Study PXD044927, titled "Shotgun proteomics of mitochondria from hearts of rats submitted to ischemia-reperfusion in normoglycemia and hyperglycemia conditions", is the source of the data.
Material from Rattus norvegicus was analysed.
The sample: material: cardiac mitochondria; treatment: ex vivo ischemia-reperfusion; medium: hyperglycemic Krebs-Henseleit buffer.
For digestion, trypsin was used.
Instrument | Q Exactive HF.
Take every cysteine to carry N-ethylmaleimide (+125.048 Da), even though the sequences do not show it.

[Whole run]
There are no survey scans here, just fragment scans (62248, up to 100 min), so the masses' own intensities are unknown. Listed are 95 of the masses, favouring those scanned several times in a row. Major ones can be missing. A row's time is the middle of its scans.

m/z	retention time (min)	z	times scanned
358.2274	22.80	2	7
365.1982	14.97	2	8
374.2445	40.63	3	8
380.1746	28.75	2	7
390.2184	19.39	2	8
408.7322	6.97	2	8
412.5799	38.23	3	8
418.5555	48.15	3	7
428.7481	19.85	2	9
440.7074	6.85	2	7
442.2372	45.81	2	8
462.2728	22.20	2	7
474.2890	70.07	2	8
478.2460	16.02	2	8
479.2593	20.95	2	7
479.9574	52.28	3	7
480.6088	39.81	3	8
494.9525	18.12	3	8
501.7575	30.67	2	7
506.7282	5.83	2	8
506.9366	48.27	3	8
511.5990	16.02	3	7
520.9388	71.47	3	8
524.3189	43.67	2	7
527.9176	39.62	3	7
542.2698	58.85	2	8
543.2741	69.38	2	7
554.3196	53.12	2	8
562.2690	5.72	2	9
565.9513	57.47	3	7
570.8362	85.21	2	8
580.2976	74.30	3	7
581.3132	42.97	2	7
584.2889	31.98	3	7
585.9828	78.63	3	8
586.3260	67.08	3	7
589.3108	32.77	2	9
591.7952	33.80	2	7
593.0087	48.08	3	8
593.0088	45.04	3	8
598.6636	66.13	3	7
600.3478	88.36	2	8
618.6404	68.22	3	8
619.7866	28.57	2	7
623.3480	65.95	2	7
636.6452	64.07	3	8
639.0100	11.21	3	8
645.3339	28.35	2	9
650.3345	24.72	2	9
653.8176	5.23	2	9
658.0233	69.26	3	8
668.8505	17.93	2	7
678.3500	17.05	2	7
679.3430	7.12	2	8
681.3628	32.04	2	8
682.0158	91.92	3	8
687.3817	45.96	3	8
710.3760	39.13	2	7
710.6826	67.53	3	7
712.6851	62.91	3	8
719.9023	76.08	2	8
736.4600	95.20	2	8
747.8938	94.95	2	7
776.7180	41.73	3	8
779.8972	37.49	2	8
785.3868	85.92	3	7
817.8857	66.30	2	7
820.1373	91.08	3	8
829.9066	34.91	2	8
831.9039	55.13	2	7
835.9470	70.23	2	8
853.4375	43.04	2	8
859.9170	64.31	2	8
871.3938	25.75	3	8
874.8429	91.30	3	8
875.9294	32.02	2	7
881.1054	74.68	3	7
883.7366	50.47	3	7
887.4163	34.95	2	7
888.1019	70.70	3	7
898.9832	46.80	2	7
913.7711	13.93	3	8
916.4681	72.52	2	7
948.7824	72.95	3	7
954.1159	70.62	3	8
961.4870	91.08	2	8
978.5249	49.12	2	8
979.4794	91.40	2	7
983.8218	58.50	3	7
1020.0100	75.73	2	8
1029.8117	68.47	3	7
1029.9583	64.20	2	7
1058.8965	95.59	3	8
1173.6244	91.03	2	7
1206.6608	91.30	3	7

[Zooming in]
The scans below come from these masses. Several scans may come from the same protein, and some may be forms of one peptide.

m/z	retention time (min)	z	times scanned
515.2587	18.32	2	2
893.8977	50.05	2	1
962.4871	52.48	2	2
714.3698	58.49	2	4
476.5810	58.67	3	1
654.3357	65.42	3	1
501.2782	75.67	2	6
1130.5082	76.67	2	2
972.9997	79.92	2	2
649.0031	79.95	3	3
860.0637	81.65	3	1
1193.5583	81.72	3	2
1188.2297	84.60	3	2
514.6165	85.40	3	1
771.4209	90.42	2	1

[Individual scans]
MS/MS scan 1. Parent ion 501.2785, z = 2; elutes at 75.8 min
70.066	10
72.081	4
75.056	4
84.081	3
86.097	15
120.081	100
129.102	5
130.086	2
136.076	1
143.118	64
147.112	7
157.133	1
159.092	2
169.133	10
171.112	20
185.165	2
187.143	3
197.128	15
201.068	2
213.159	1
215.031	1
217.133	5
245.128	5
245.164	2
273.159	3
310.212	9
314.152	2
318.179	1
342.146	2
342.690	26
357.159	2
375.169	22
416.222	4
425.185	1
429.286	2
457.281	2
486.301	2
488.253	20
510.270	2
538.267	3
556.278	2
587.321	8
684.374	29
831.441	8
Peaks accounted for:
- 147.11: y1 +K
- 375.17: y2 +C
- 488.25: y3 +L
- 587.32: y4 +V
- 684.37: y5 +P
- 342.69: y5++
- 831.44: y6 +F
- 416.22: y6++
- 171.11: b2 +GI
- 318.18: b3 +F
- 129.10: y1-H2O
- 130.09: y1-NH3
- 357.16: y2-H2O
- 143.12: a2
- 169.13: internal PV-CO
- 185.17: internal VL-CO
- 197.13: internal PV
- 213.16: internal VL
- 217.13: internal FP-CO
- 245.13: internal FP
- 310.21: internal PVL
- 314.15: internal LC-CO
- 342.15: internal LC
- 457.28: internal IFPV
- 538.27: internal PVLC
- 70.07: imm P
- 72.08: imm V
- 84.08: imm K-NH3
- 86.10: imm L/I
- 120.08: imm F
Candidate: GIFPVLCK
ID confidence: 0.99
From: Pyruvate kinase PKM (Pkm, P11980)

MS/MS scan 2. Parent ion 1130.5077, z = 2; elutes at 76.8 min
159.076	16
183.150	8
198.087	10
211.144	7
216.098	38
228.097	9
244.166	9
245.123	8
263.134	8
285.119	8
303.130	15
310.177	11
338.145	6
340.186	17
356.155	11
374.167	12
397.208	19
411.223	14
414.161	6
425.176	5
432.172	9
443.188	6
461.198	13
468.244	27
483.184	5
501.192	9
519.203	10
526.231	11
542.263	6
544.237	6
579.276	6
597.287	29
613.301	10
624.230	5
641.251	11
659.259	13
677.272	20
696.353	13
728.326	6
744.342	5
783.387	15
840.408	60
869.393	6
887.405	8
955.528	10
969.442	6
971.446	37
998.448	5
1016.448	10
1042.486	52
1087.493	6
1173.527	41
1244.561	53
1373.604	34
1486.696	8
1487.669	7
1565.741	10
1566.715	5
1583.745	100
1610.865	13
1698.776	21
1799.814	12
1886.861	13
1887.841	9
Peaks accounted for:
- 310.18: y2 +YK
- 397.21: y3 +S
- 468.24: y4 +A
- 597.29: y5 +E
- 696.35: y6 +V
- 783.39: y7 +S
- 840.41: y8 +G
- 971.45: y9 +M
- 1042.49: y10 +A
- 1173.53: y11 +M
- 1244.56: y12 +A
- 1373.60: y13 +E
- 1486.70: y14 +L
- 1583.75: y15 +P
- 1698.78: y16 +D
- 1799.81: y17 +T
- 1886.86: y18 +S
- 159.08: b2 +AS
- 374.17: b4 +SQ
- 461.20: b5 +S
- 677.27: b7 +TD
- 887.41: b9 +PL
- 1016.45: b10 +E
- 1087.49: b11 +A
- 579.28: y5-H2O
- 1565.74: y15-H2O
- 1566.72: y15-NH3
- 228.10: b3-H2O
- 356.16: b4-H2O
- 443.19: b5-H2O
- 544.24: b6-H2O
- 659.26: b7-H2O
- 869.39: b9-H2O
- 998.45: b10-H2O
- 183.15: internal PL-CO
- 198.09: internal SQ-H2O
- 211.14: internal PL
- 216.10: internal SQ
- 285.12: internal SSQ-H2O
- 303.13: internal SSQ
- 340.19: internal PLE
- 411.22: internal PLEA
- 432.17: internal QSTD
- 542.26: internal PLEAM
- 613.30: internal PLEAMA
Candidate: ASSQSTDPLEAMAMGSVEASYK
ID confidence: 0.99
From: Pyruvate kinase PKM (Pkm, P11980)

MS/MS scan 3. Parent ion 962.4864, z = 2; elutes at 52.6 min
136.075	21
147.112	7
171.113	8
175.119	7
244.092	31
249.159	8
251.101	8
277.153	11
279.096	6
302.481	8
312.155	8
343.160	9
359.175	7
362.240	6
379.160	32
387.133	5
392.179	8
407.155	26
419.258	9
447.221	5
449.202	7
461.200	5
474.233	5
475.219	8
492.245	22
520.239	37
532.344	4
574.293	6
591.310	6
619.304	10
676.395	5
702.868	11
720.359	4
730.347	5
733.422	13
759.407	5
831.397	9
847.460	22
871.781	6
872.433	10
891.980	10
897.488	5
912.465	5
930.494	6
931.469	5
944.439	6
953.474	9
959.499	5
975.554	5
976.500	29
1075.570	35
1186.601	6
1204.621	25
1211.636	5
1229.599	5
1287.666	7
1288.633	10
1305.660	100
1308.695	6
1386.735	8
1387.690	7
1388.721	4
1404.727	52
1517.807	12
Peaks accounted for:
- 147.11: y1 +K
- 362.24: y3 +SK
- 419.26: y4 +G
- 532.34: y5 +L
- 676.40: y7 +GS
- 733.42: y8 +G
- 847.46: y9 +N
- 976.50: y10 +E
- 1075.57: y11 +V
- 1204.62: y12 +E
- 1305.66: y13 +T
- 1404.73: y14 +V
- 702.87: y14++
- 1517.81: y15 +L
- 759.41: y15++
- 244.09: b3 +GAD
- 407.16: b4 +Y
- 520.24: b5 +L
- 619.30: b6 +V
- 720.36: b7 +T
- 1186.60: y12-H2O
- 1288.63: y13-NH3
- 1387.69: y14-NH3
- 379.16: a4
- 492.25: a5
- 591.31: a6
- 953.47: precursor-H2O++
- 171.11: internal LG
- 249.16: internal YL-CO
- 251.10: internal DY-CO
- 277.15: internal YL
- 279.10: internal DY
- 343.16: internal VEN
- 392.18: internal DYL
- 136.08: imm Y
Candidate: GADYLVTEVENGGSLGSKK
ID confidence: 0.99
From: Pyruvate kinase PKM (Pkm, P11980)

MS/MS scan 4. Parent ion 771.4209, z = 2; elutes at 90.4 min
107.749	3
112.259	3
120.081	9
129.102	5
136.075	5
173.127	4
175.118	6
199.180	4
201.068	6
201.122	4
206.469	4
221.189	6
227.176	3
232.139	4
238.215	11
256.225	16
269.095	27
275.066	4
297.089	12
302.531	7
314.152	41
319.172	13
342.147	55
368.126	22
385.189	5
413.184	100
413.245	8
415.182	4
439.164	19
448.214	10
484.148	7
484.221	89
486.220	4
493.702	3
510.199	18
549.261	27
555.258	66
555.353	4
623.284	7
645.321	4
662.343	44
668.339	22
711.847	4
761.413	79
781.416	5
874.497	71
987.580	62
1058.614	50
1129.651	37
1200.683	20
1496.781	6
Peaks accounted for:
- 175.12: y1 +R
- 232.14: y2 +G
- 319.17: y3 +S
- 448.21: y4 +E
- 549.26: y5 +T
- 662.34: y6 +L
- 761.41: y7 +V
- 874.50: y8 +I
- 987.58: y9 +L
- 1058.61: y10 +A
- 1129.65: y11 +A
- 1200.68: y12 +A
- 342.15: b2 +CL
- 413.18: b3 +A
- 484.22: b4 +A
- 555.26: b5 +A
- 668.34: b6 +L
- 781.42: b7 +I
- 645.32: y6-NH3
- 201.07: a1
- 314.15: a2
- 385.19: a3
- 199.18: internal LI-CO
- 227.18: internal LI
Candidate: CLAAALIVLTESGR
ID confidence: 0.99
From: Pyruvate kinase PKM (Pkm, P11980)

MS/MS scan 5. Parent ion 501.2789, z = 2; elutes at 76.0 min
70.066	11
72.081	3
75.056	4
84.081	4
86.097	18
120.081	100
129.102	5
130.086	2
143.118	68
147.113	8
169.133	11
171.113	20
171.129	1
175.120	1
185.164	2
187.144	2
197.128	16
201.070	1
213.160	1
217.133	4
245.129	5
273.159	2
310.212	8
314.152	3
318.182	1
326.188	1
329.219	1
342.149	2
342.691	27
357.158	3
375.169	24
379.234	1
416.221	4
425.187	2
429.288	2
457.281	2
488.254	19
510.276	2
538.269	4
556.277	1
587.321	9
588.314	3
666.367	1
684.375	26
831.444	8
The same precursor as scan 1 and at about the same time. Recurring here: scan 1's y1, y2, y3, y4, y5, y5++, y6 and y6++.
Peaks accounted for:
- 147.11: y1 +K
- 375.17: y2 +C
- 488.25: y3 +L
- 587.32: y4 +V
- 684.38: y5 +P
- 342.69: y5++
- 831.44: y6 +F
- 416.22: y6++
- 171.11: b2 +GI
- 318.18: b3 +F
- 129.10: y1-H2O
- 130.09: y1-NH3
- 357.16: y2-H2O
- 143.12: a2
- 169.13: internal PV-CO
- 185.16: internal VL-CO
- 197.13: internal PV
- 213.16: internal VL
- 217.13: internal FP-CO
- 245.13: internal FP
- 310.21: internal PVL
- 314.15: internal LC-CO
- 342.15: internal LC
- 457.28: internal IFPV
- 538.27: internal PVLC
- 70.07: imm P
- 72.08: imm V
- 84.08: imm K-NH3
- 86.10: imm L/I
- 120.08: imm F
Candidate: GIFPVLCK
ID confidence: 0.99
From: Pyruvate kinase PKM (Pkm, P11980)

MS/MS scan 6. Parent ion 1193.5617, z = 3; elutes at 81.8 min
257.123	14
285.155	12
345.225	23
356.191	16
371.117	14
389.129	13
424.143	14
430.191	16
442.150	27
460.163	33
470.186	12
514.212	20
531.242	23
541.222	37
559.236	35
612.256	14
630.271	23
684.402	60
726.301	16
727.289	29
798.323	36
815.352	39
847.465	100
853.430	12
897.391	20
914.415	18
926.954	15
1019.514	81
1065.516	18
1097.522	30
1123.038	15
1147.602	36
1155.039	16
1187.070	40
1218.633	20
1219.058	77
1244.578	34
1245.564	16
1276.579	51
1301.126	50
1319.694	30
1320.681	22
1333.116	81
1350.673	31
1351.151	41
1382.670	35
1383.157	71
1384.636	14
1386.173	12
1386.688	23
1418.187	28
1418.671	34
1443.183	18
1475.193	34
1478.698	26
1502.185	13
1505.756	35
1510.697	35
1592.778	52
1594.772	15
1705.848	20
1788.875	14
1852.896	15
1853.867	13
Peaks accounted for:
- 345.23: y3 +AVR
- 684.40: y6 +PLE
- 847.47: y7 +Y
- 1019.51: y9 +GD
- 1147.60: y10 +K
- 1218.63: y11 +A
- 1319.69: y12 +T
- 1505.76: y14 +GE
- 1592.78: y15 +S
- 1705.85: y16 +L
- 853.43: y16++
- 1852.90: y17 +M(ox)
- 926.95: y17++
- 1097.52: y19++ +CI
- 1155.04: y20++ +D
- 1219.06: y22++ +GA
- 1276.58: y23++ +D
- 1333.12: y24++ +L
- 1382.67: y25++ +V
- 1418.19: y26++ +A
- 1475.19: y27++ +N
- 1510.70: y28++ +A
- 460.16: b5
- 559.24: b6 +V
- 630.27: b7 +A
- 815.35: b9 +NA
- 914.42: b10 +V
- 1123.04: y20-CH4SO++
- 1187.07: y22-CH4SO++
- 1244.58: y23-CH4SO++
- 1301.13: y24-CH4SO++
- 1386.17: y26-CH4SO++
- 1502.19: y28-NH3++
- 442.15: b5-H2O
- 541.22: b6-H2O
- 612.26: b7-H2O
- 726.30: b8-H2O
- 727.29: b8-NH3
- 798.32: b9-NH3
- 897.39: b10-NH3
- 531.24: a6
- 257.12: internal ANA
- 285.16: internal VAN
- 356.19: internal VANA
- 389.13: internal EGSD
Candidate: AEGSDVANAVLDGADCIM(ox)LSGETAKGDYPLEAVR
ID confidence: 0.99
From: Pyruvate kinase PKM (Pkm, P11980)

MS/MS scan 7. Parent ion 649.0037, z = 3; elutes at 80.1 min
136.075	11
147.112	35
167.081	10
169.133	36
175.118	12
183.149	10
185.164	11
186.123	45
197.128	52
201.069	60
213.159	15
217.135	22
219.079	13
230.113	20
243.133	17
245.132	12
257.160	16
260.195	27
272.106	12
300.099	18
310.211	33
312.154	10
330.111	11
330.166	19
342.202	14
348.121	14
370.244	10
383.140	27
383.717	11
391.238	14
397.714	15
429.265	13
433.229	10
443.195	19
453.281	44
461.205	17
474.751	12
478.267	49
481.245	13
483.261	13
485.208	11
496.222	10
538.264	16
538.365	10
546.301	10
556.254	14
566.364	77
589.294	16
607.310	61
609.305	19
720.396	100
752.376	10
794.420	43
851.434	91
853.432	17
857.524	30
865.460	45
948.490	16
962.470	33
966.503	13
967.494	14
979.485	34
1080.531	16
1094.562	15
Peaks accounted for:
- 147.11: y1 +K
- 260.20: y2 +I
- 391.24: y3 +M
- 478.27: y4 +S
- 607.31: y5 +E
- 720.40: y6 +L
- 851.43: y7 +M
- 979.49: y8 +Q
- 1080.53: y9 +T
- 257.16: b3 +AGK
- 453.28: b5 +PV
- 566.36: b6 +I
- 794.42: b7 +C
- 397.71: b7++
- 865.46: b8 +A
- 433.23: b8++
- 966.50: b9 +T
- 1094.56: b10 +Q
- 589.29: y5-H2O
- 962.47: y8-NH3
- 481.25: y8-H2O++
- 948.49: b9-H2O
- 474.75: b9-H2O++
- 538.37: a6
- 169.13: internal PV-CO
- 185.16: internal VI-CO
- 186.12: internal GK
- 197.13: internal PV
- 201.07: internal SM-H2O
- 213.16: internal VI
- 217.14: internal ML-CO
- 219.08: internal SM
- 230.11: internal TQ
- 243.13: internal LE
- 245.13: internal ML
- 272.11: internal CA-CO
- 300.10: internal CA
- 310.21: internal PVI
- 312.15: internal LES-H2O
- 330.11: internal ESM-H2O
- 330.17: internal LES
- 348.12: internal ESM
- 461.21: internal MLES
- 538.26: internal PVIC
- 609.31: internal PVICA
Candidate: AGKPVICATQMLESMIK
ID confidence: 0.99
From: Pyruvate kinase PKM (Pkm, P11980)

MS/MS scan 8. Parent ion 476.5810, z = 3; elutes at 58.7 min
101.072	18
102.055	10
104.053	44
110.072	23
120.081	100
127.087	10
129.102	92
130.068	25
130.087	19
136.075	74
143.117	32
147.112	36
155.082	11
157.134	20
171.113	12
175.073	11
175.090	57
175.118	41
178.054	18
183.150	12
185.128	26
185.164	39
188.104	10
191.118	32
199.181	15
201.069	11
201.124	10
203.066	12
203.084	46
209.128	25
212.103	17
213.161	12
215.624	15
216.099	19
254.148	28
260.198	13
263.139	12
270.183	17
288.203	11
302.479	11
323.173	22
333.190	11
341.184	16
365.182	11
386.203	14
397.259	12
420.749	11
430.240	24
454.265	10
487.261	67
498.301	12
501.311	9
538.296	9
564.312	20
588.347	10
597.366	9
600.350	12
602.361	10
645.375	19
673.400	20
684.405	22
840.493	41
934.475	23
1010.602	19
Peaks accounted for:
- 175.12: y1 +R
- 333.19: y3 +AS
- 430.24: y4 +P
- 215.62: y4++
- 487.26: y5 +G
- 600.35: y6 +I
- 216.10: b2 +NT
- 386.20: b4 +GI
- 188.10: a2
Candidate: NTGIICTIGPASR
ID confidence: 0.90
From: Pyruvate kinase PKM (Pkm, P11980)

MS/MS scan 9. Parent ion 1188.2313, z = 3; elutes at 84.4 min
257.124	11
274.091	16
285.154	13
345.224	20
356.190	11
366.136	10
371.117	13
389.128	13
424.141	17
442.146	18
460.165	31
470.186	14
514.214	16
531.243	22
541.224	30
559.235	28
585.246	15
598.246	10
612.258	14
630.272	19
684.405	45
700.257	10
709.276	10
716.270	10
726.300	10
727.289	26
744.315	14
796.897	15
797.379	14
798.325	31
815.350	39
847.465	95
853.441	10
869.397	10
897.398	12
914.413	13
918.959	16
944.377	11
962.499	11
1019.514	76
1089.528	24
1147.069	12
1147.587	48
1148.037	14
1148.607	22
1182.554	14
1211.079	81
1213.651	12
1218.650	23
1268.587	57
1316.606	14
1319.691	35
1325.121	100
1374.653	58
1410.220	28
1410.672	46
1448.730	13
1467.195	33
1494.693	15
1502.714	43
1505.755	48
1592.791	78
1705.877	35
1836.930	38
Relative to scan 6, the neutral mass is about 15.99 Da lighter. The peaks in common include that scan's y7, y9, y11, y12, y14, y15, y16 and y16++. Shifted by that mass, divided by the ion's charge: scan 6's y17 to 1836.93, y17++ to 918.96, y19++ to 1089.53, y22++ to 1211.08, y23++ to 1268.59.
Peaks accounted for:
- 345.22: y3 +AVR
- 684.41: y6 +PLE
- 847.47: y7 +Y
- 962.50: y8 +D
- 1019.51: y9 +G
- 1218.65: y11 +AK
- 1319.69: y12 +T
- 1448.73: y13 +E
- 1505.76: y14 +G
- 1592.79: y15 +S
- 796.90: y15++
- 1705.88: y16 +L
- 853.44: y16++
- 1836.93: y17 +M
- 918.96: y17++
- 1089.53: y19++ +CI
- 1182.55: y21++ +AD
- 1211.08: y22++ +G
- 1268.59: y23++ +D
- 1325.12: y24++ +L
- 1374.65: y25++ +V
- 1467.20: y27++ +NA
- 1502.71: y28++ +A
- 460.17: b5
- 559.24: b6 +V
- 630.27: b7 +A
- 744.32: b8 +N
- 815.35: b9 +A
- 914.41: b10 +V
- 1316.61: y24-NH3++
- 541.22: b6-H2O
- 612.26: b7-H2O
- 726.30: b8-H2O
- 727.29: b8-NH3
- 798.33: b9-NH3
- 897.40: b10-NH3
- 531.24: a6
- 257.12: internal ANA
- 285.15: internal VAN
- 356.19: internal VANA
- 389.13: internal EGSD
Candidate: AEGSDVANAVLDGADCIMLSGETAKGDYPLEAVR
ID confidence: 0.99
From: Pyruvate kinase PKM (Pkm, P11980)

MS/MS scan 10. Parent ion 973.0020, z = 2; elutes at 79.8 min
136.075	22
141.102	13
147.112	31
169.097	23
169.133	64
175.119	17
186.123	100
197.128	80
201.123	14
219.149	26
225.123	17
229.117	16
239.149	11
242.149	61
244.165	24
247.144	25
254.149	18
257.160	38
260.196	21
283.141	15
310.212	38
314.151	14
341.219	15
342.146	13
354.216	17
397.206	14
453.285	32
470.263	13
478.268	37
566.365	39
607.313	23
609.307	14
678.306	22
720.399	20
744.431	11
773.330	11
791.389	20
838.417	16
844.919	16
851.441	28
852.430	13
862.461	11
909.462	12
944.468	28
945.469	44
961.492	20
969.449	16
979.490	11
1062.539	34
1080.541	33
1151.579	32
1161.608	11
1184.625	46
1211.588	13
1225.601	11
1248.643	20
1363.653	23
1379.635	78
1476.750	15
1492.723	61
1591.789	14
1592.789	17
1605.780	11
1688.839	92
Same neutral mass as scan 7, in a different charge state and at about the same time. Recurring here: that scan's y1, y2, y4, y5, y6, y7, y8 and y9.
Peaks accounted for:
- 147.11: y1 +K
- 260.20: y2 +I
- 478.27: y4 +SM
- 607.31: y5 +E
- 720.40: y6 +L
- 851.44: y7 +M
- 979.49: y8 +Q
- 1080.54: y9 +T
- 1151.58: y10 +A
- 1379.64: y11 +C
- 1492.72: y12 +I
- 1591.79: y13 +V
- 1688.84: y14 +P
- 844.92: y14++
- 257.16: b3 +AGK
- 354.22: b4 +P
- 453.29: b5 +V
- 566.37: b6 +I
- 1225.60: b11
- 961.49: y8-H2O
- 1062.54: y9-H2O
- 239.15: b3-H2O
- 169.13: internal PV-CO
- 186.12: internal GK
- 197.13: internal PV
- 310.21: internal PVI
- 314.15: internal IC-CO
- 342.15: internal IC
- 609.31: internal PVICA
- 1592.79: y13 iso1
Candidate: AGKPVICATQMLESMIK
ID confidence: 0.99
From: Pyruvate kinase PKM (Pkm, P11980)

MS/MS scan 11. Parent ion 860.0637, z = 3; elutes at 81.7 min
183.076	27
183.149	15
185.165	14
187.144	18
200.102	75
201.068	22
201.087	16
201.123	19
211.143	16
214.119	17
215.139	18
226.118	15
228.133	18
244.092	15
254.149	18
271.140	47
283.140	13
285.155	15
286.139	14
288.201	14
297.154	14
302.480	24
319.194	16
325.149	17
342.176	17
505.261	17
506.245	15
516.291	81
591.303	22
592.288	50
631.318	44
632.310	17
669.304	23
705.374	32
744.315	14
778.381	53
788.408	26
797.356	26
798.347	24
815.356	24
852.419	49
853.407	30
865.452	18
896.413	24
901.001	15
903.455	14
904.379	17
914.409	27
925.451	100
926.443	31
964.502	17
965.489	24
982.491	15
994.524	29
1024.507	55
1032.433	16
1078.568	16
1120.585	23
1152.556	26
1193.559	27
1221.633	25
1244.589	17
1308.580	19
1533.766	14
Relative to scan 6, this peptide measures about 1000.49 Da lighter. Shared peaks include that scan's b9 and b10. Shifted by that mass: scan 6's y12 to 319.19 (y3 here), y14 to 505.26 (y5 here), y15 to 592.29 (y6 here), y17 to 852.42 (y8 here).
Peaks accounted for:
- 319.19: y3 +TAK
- 505.26: y5 +GE
- 592.29: y6 +S
- 705.37: y7 +L
- 852.42: y8 +M(ox)
- 965.49: y9 +I
- 1193.56: y10 +C
- 1308.58: y11 +D
- 201.09: b2 +AE
- 744.32: b8
- 815.36: b9 +A
- 914.41: b10 +V
- 201.12: y2-NH3
- 788.41: y8-CH4SO
- 183.08: b2-H2O
- 797.36: b9-H2O
- 896.41: b10-H2O
- 244.09: internal DGA
- 285.16: internal VAN
- 286.14: internal DVA
Candidate: AEGSDVANAVLDGADCIM(ox)LSGETAK
ID confidence: 0.99
From: Pyruvate kinase PKM (Pkm, P11980)

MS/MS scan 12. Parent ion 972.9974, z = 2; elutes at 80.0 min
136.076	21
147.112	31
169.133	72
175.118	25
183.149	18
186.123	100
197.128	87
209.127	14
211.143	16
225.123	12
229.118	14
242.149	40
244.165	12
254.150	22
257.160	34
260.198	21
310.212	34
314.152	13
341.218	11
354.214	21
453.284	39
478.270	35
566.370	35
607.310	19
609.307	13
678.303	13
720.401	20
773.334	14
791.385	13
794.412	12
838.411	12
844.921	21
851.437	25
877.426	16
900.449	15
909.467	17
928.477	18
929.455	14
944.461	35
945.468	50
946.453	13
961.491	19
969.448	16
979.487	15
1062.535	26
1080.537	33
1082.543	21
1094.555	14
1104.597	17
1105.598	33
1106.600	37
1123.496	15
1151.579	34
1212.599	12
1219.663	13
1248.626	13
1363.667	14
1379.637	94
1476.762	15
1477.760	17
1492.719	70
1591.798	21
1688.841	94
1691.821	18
Same neutral mass as scan 7, at another charge and at about the same time. The peaks in common include scan 7's y1, y2, y4, y5, y6, y7, y8 and y9.
Peaks accounted for:
- 147.11: y1 +K
- 260.20: y2 +I
- 478.27: y4 +SM
- 607.31: y5 +E
- 720.40: y6 +L
- 851.44: y7 +M
- 979.49: y8 +Q
- 1080.54: y9 +T
- 1151.58: y10 +A
- 1379.64: y11 +C
- 1492.72: y12 +I
- 1591.80: y13 +V
- 1688.84: y14 +P
- 844.92: y14++
- 257.16: b3 +AGK
- 354.21: b4 +P
- 453.28: b5 +V
- 566.37: b6 +I
- 794.41: b7 +C
- 1094.56: b10 +ATQ
- 961.49: y8-H2O
- 1062.54: y9-H2O
- 900.45: y15-NH3++
- 928.48: y16-H2O++
- 169.13: internal PV-CO
- 186.12: internal GK
- 197.13: internal PV
- 310.21: internal PVI
- 609.31: internal PVICA
Candidate: AGKPVICATQMLESMIK
ID confidence: 0.99
From: Pyruvate kinase PKM (Pkm, P11980)

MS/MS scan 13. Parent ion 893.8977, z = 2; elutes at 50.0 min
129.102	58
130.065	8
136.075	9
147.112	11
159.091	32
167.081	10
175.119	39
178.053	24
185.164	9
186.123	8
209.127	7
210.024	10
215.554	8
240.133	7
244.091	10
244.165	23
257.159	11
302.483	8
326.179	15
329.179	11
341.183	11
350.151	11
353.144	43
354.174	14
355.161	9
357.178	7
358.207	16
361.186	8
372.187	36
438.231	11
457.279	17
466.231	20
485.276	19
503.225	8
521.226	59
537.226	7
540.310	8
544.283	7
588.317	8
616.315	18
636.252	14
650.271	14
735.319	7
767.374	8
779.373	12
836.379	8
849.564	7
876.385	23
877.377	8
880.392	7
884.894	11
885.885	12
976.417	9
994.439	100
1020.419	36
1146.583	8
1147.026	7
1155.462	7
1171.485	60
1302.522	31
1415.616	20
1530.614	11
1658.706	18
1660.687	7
Peaks accounted for: none
Candidate: unidentified

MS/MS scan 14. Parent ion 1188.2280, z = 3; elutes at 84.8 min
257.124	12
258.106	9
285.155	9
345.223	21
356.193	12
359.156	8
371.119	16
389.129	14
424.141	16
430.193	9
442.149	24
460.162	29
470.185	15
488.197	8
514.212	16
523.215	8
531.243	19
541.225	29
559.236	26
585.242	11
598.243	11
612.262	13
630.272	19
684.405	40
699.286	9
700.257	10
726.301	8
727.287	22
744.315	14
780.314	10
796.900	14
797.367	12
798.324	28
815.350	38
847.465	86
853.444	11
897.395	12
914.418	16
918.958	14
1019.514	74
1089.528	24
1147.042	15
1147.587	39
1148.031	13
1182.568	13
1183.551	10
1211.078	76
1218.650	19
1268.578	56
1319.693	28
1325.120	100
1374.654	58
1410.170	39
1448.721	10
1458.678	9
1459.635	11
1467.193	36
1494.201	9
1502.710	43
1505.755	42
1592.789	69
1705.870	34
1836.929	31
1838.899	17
Same precursor as scan 9 and at about the same time. Recurring here: that scan's y19++, y21++, y22++, y23++, y24++, y25++, y27++ and y28++.
Peaks accounted for:
- 345.22: y3 +AVR
- 684.41: y6 +PLE
- 847.47: y7 +Y
- 1019.51: y9 +GD
- 1218.65: y11 +AK
- 1319.69: y12 +T
- 1448.72: y13 +E
- 1505.76: y14 +G
- 1592.79: y15 +S
- 796.90: y15++
- 1705.87: y16 +L
- 853.44: y16++
- 1836.93: y17 +M
- 918.96: y17++
- 1089.53: y19++ +CI
- 1147.04: y20++ +D
- 1182.57: y21++ +A
- 1211.08: y22++ +G
- 1268.58: y23++ +D
- 1325.12: y24++ +L
- 1374.65: y25++ +V
- 1410.17: y26++ +A
- 1467.19: y27++ +N
- 1502.71: y28++ +A
- 258.11: b3 +AEG
- 460.16: b5 +SD
- 559.24: b6 +V
- 630.27: b7 +A
- 744.32: b8 +N
- 815.35: b9 +A
- 914.42: b10 +V
- 1458.68: y27-NH3++
- 1494.20: y28-NH3++
- 442.15: b5-H2O
- 541.23: b6-H2O
- 612.26: b7-H2O
- 726.30: b8-H2O
- 727.29: b8-NH3
- 798.32: b9-NH3
- 897.40: b10-NH3
- 531.24: a6
- 257.12: internal ANA
- 285.16: internal VAN
- 356.19: internal VANA
- 359.16: internal GSDV
- 389.13: internal EGSD
Candidate: AEGSDVANAVLDGADCIMLSGETAKGDYPLEAVR
ID confidence: 0.99
From: Pyruvate kinase PKM (Pkm, P11980)

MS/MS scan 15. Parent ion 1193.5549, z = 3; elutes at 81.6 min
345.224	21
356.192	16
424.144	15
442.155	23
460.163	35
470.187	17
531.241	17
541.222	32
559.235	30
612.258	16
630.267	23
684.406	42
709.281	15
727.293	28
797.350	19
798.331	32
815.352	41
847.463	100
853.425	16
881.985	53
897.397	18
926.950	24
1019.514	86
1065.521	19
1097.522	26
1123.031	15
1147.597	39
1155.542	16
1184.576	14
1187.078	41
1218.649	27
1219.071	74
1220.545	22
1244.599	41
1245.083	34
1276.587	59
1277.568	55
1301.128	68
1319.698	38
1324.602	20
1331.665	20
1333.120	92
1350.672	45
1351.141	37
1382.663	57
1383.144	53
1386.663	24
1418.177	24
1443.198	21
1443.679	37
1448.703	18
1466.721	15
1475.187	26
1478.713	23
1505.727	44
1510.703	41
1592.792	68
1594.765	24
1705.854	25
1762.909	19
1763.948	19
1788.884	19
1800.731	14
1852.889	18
The same precursor as scan 6 and at about the same time. Shared peaks include that scan's y19++, y22++, y23++, y24++, y25++, y26++, y27++ and y28++.
Peaks accounted for:
- 345.22: y3 +AVR
- 684.41: y6 +PLE
- 847.46: y7 +Y
- 1019.51: y9 +GD
- 1147.60: y10 +K
- 1218.65: y11 +A
- 1319.70: y12 +T
- 1592.79: y15 +SGE
- 1705.85: y16 +L
- 853.43: y16++
- 1852.89: y17 +M(ox)
- 926.95: y17++
- 1097.52: y19++ +CI
- 1219.07: y22++ +GAD
- 1276.59: y23++ +D
- 1333.12: y24++ +L
- 1382.66: y25++ +V
- 1418.18: y26++ +A
- 1475.19: y27++ +N
- 1510.70: y28++ +A
- 460.16: b5
- 559.24: b6 +V
- 630.27: b7 +A
- 815.35: b9 +NA
- 1065.52: y19-CH4SO++
- 1301.13: y24-CH4SO++
- 1324.60: y24-NH3++
- 1443.20: y27-CH4SO++
- 1478.71: y28-CH4SO++
- 442.16: b5-H2O
- 541.22: b6-H2O
- 612.26: b7-H2O
- 727.29: b8-NH3
- 797.35: b9-H2O
- 798.33: b9-NH3
- 897.40: b10-NH3
- 531.24: a6
- 356.19: internal VANA
Candidate: AEGSDVANAVLDGADCIM(ox)LSGETAKGDYPLEAVR
ID confidence: 0.99
From: Pyruvate kinase PKM (Pkm, P11980)

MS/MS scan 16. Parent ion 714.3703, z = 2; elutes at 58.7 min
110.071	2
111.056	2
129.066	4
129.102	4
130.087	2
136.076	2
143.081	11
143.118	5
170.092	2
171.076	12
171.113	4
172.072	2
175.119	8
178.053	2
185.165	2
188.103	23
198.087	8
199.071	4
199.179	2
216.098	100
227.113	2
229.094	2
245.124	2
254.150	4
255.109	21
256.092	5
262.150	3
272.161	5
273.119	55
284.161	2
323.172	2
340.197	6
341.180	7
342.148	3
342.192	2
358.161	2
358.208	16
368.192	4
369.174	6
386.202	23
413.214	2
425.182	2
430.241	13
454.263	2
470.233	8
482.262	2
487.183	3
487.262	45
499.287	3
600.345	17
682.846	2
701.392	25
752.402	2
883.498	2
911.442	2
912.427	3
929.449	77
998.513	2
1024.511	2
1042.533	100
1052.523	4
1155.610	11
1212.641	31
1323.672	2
Same neutral mass as scan 8, in a different charge state and at about the same time. Shared peaks include scan 8's b2, b4, y1, y4, y5 and y6.
Peaks accounted for:
- 175.12: y1 +R
- 262.15: y2 +S
- 430.24: y4 +PA
- 487.26: y5 +G
- 600.35: y6 +I
- 701.39: y7 +T
- 929.45: y8 +C
- 1042.53: y9 +I
- 1155.61: y10 +I
- 1212.64: y11 +G
- 216.10: b2 +NT
- 273.12: b3 +G
- 386.20: b4 +I
- 499.29: b5 +I
- 413.21: y4-NH3
- 470.23: y5-NH3
- 342.19: y7-H2O++
- 911.44: y8-H2O
- 912.43: y8-NH3
- 198.09: b2-H2O
- 199.07: b2-NH3
- 255.11: b3-H2O
- 256.09: b3-NH3
- 368.19: b4-H2O
- 369.17: b4-NH3
- 482.26: b5-NH3
- 188.10: a2
- 245.12: a3
- 358.21: a4
- 143.12: internal GI-CO
- 171.11: internal GI
- 254.15: internal TGI-H2O
- 272.16: internal TGI
- 342.15: internal IC
Candidate: NTGIICTIGPASR
ID confidence: 0.99
From: Pyruvate kinase PKM (Pkm, P11980)

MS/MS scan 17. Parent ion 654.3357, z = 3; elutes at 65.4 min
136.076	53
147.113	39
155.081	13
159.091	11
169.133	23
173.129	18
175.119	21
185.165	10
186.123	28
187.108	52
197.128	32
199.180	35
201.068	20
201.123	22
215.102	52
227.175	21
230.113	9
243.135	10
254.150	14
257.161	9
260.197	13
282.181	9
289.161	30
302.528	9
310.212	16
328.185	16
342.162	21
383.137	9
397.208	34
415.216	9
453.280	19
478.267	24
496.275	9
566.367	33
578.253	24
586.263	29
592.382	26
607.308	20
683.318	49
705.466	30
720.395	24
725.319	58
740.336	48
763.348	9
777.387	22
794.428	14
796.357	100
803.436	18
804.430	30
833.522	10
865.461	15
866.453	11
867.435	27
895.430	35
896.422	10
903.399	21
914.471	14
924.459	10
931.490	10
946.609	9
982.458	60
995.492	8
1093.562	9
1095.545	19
Relative to scan 10, the neutral mass is about 16.00 Da heavier. Shared peaks include scan 10's b3, b5, b6, y1, y2, y4, y5 and y6. Shifted by that mass: that scan's y7 to 867.44, y8 to 995.49.
Peaks accounted for:
- 147.11: y1 +K
- 260.20: y2 +I
- 478.27: y4 +SM
- 607.31: y5 +E
- 720.40: y6 +L
- 867.44: y7 +M(ox)
- 995.49: y8 +Q
- 257.16: b3 +AGK
- 453.28: b5 +PV
- 566.37: b6 +I
- 794.43: b7 +C
- 865.46: b8 +A
- 803.44: y7-CH4SO
- 931.49: y8-CH4SO
- 777.39: b7-NH3
Candidate: AGKPVICATQM(ox)LESMIK
ID confidence: 0.99
From: Pyruvate kinase PKM (Pkm, P11980)
Probable second peptide in the scan: DVLSVAFSSDNR, charge 2, m/z 655.33; its peaks: y1 175.12, b2 215.10, y2 289.16, b3 328.19, b4 415.22, y5 578.25, y6 725.32, y7 796.36, y8 895.43, y9 982.46, y10 1095.55

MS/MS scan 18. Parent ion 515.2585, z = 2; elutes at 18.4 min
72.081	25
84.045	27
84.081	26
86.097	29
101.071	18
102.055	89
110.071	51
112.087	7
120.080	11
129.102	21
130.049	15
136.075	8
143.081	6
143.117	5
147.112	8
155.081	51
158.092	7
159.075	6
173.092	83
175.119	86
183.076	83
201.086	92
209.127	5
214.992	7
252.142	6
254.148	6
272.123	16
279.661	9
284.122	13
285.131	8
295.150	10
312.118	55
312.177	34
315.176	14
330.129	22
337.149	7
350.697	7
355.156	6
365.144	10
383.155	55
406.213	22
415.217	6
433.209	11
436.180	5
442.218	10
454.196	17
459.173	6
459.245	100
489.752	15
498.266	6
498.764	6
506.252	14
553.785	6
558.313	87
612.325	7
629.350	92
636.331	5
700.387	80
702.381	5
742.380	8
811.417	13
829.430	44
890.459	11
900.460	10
Peaks accounted for:
- 175.12: y1 +R
- 312.18: y2 +H
- 459.25: y3 +F
- 558.31: y4 +V
- 279.66: y4++
- 629.35: y5 +A
- 315.18: y5++
- 700.39: y6 +A
- 350.70: y6++
- 829.43: y7 +E
- 415.22: y7++
- 900.46: y8 +A
- 201.09: b2 +EA
- 330.13: b3 +E
- 158.09: y1-NH3
- 295.15: y2-NH3
- 442.22: y3-NH3
- 612.33: y5-NH3
- 811.42: y7-H2O
- 406.21: y7-H2O++
- 183.08: b2-H2O
- 312.12: b3-H2O
- 383.16: b4-H2O
- 454.20: b5-H2O
- 102.06: a1
- 173.09: a2
- 506.25: precursor-H2O++
- 143.08: internal AA
- 272.12: internal AEA
- 72.08: imm V
- 84.05: imm E-H2O
- 110.07: imm H
- 112.09: imm R-NH3
- 120.08: imm F
Candidate: EAEAAVFHR
ID confidence: 0.99
From: Pyruvate kinase PKM (Pkm, P11980)

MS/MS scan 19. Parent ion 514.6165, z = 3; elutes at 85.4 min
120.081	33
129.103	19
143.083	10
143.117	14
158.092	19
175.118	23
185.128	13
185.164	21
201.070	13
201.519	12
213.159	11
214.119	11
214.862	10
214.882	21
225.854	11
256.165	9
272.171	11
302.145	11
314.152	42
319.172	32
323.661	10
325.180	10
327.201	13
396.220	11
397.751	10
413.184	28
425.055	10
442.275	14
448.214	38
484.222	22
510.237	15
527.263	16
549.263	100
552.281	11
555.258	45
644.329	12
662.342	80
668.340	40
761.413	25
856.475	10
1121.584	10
Same neutral mass as scan 4, in a different charge state, but 5 min earlier. The peaks in common include that scan's b5, b6, y1, y3, y4, y5, y6 and y7.
Peaks accounted for:
- 175.12: y1 +R
- 319.17: y3 +SG
- 448.21: y4 +E
- 549.26: y5 +T
- 662.34: y6 +L
- 761.41: y7 +V
- 413.18: b3 +CLA
- 484.22: b4 +A
- 555.26: b5 +A
- 668.34: b6 +L
- 158.09: y1-NH3
- 302.15: y3-NH3
- 644.33: y6-H2O
- 201.07: a1
- 314.15: a2
- 527.26: a5
- 143.08: internal AA
- 185.13: internal LA
- 185.16: internal IV-CO
- 213.16: internal IV
- 214.12: internal AAA
- 256.17: internal LAA
- 327.20: internal LAAA
Candidate: CLAAALIVLTESGR
ID confidence: 0.99
From: Pyruvate kinase PKM (Pkm, P11980)

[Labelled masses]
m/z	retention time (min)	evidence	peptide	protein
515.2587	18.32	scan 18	EAEAAVFHR	Pkm
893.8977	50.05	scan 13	no label	-
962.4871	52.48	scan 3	GADYLVTEVENGGSLGSKK	Pkm
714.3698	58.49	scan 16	NTGIICTIGPASR	Pkm
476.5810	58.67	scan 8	NTGIICTIGPASR	Pkm
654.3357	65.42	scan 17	AGKPVICATQM(ox)LESMIK	Pkm
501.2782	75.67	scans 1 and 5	GIFPVLCK	Pkm
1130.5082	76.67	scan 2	ASSQSTDPLEAMAMGSVEASYK	Pkm
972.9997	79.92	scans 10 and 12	AGKPVICATQMLESMIK	Pkm
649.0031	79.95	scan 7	AGKPVICATQMLESMIK	Pkm
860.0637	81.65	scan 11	AEGSDVANAVLDGADCIM(ox)LSGETAK	Pkm
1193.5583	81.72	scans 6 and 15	AEGSDVANAVLDGADCIM(ox)LSGETAKGDYPLEAVR	Pkm
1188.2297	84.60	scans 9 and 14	AEGSDVANAVLDGADCIMLSGETAKGDYPLEAVR	Pkm
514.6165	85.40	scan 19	CLAAALIVLTESGR	Pkm
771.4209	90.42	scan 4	CLAAALIVLTESGR	Pkm

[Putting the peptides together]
- Scans 1, 2, 3, 4, 5, 6, 7, 8, 9, 10, 11, 12, 14, 15, 16, 17, 18 and 19: 9 peptides of Pyruvate kinase PKM (Pkm, P11980). These scans cover residues 44-56, 189-207, 320-336, 343-376, 384-392, 401-436 and 468-475 of its 531 residues.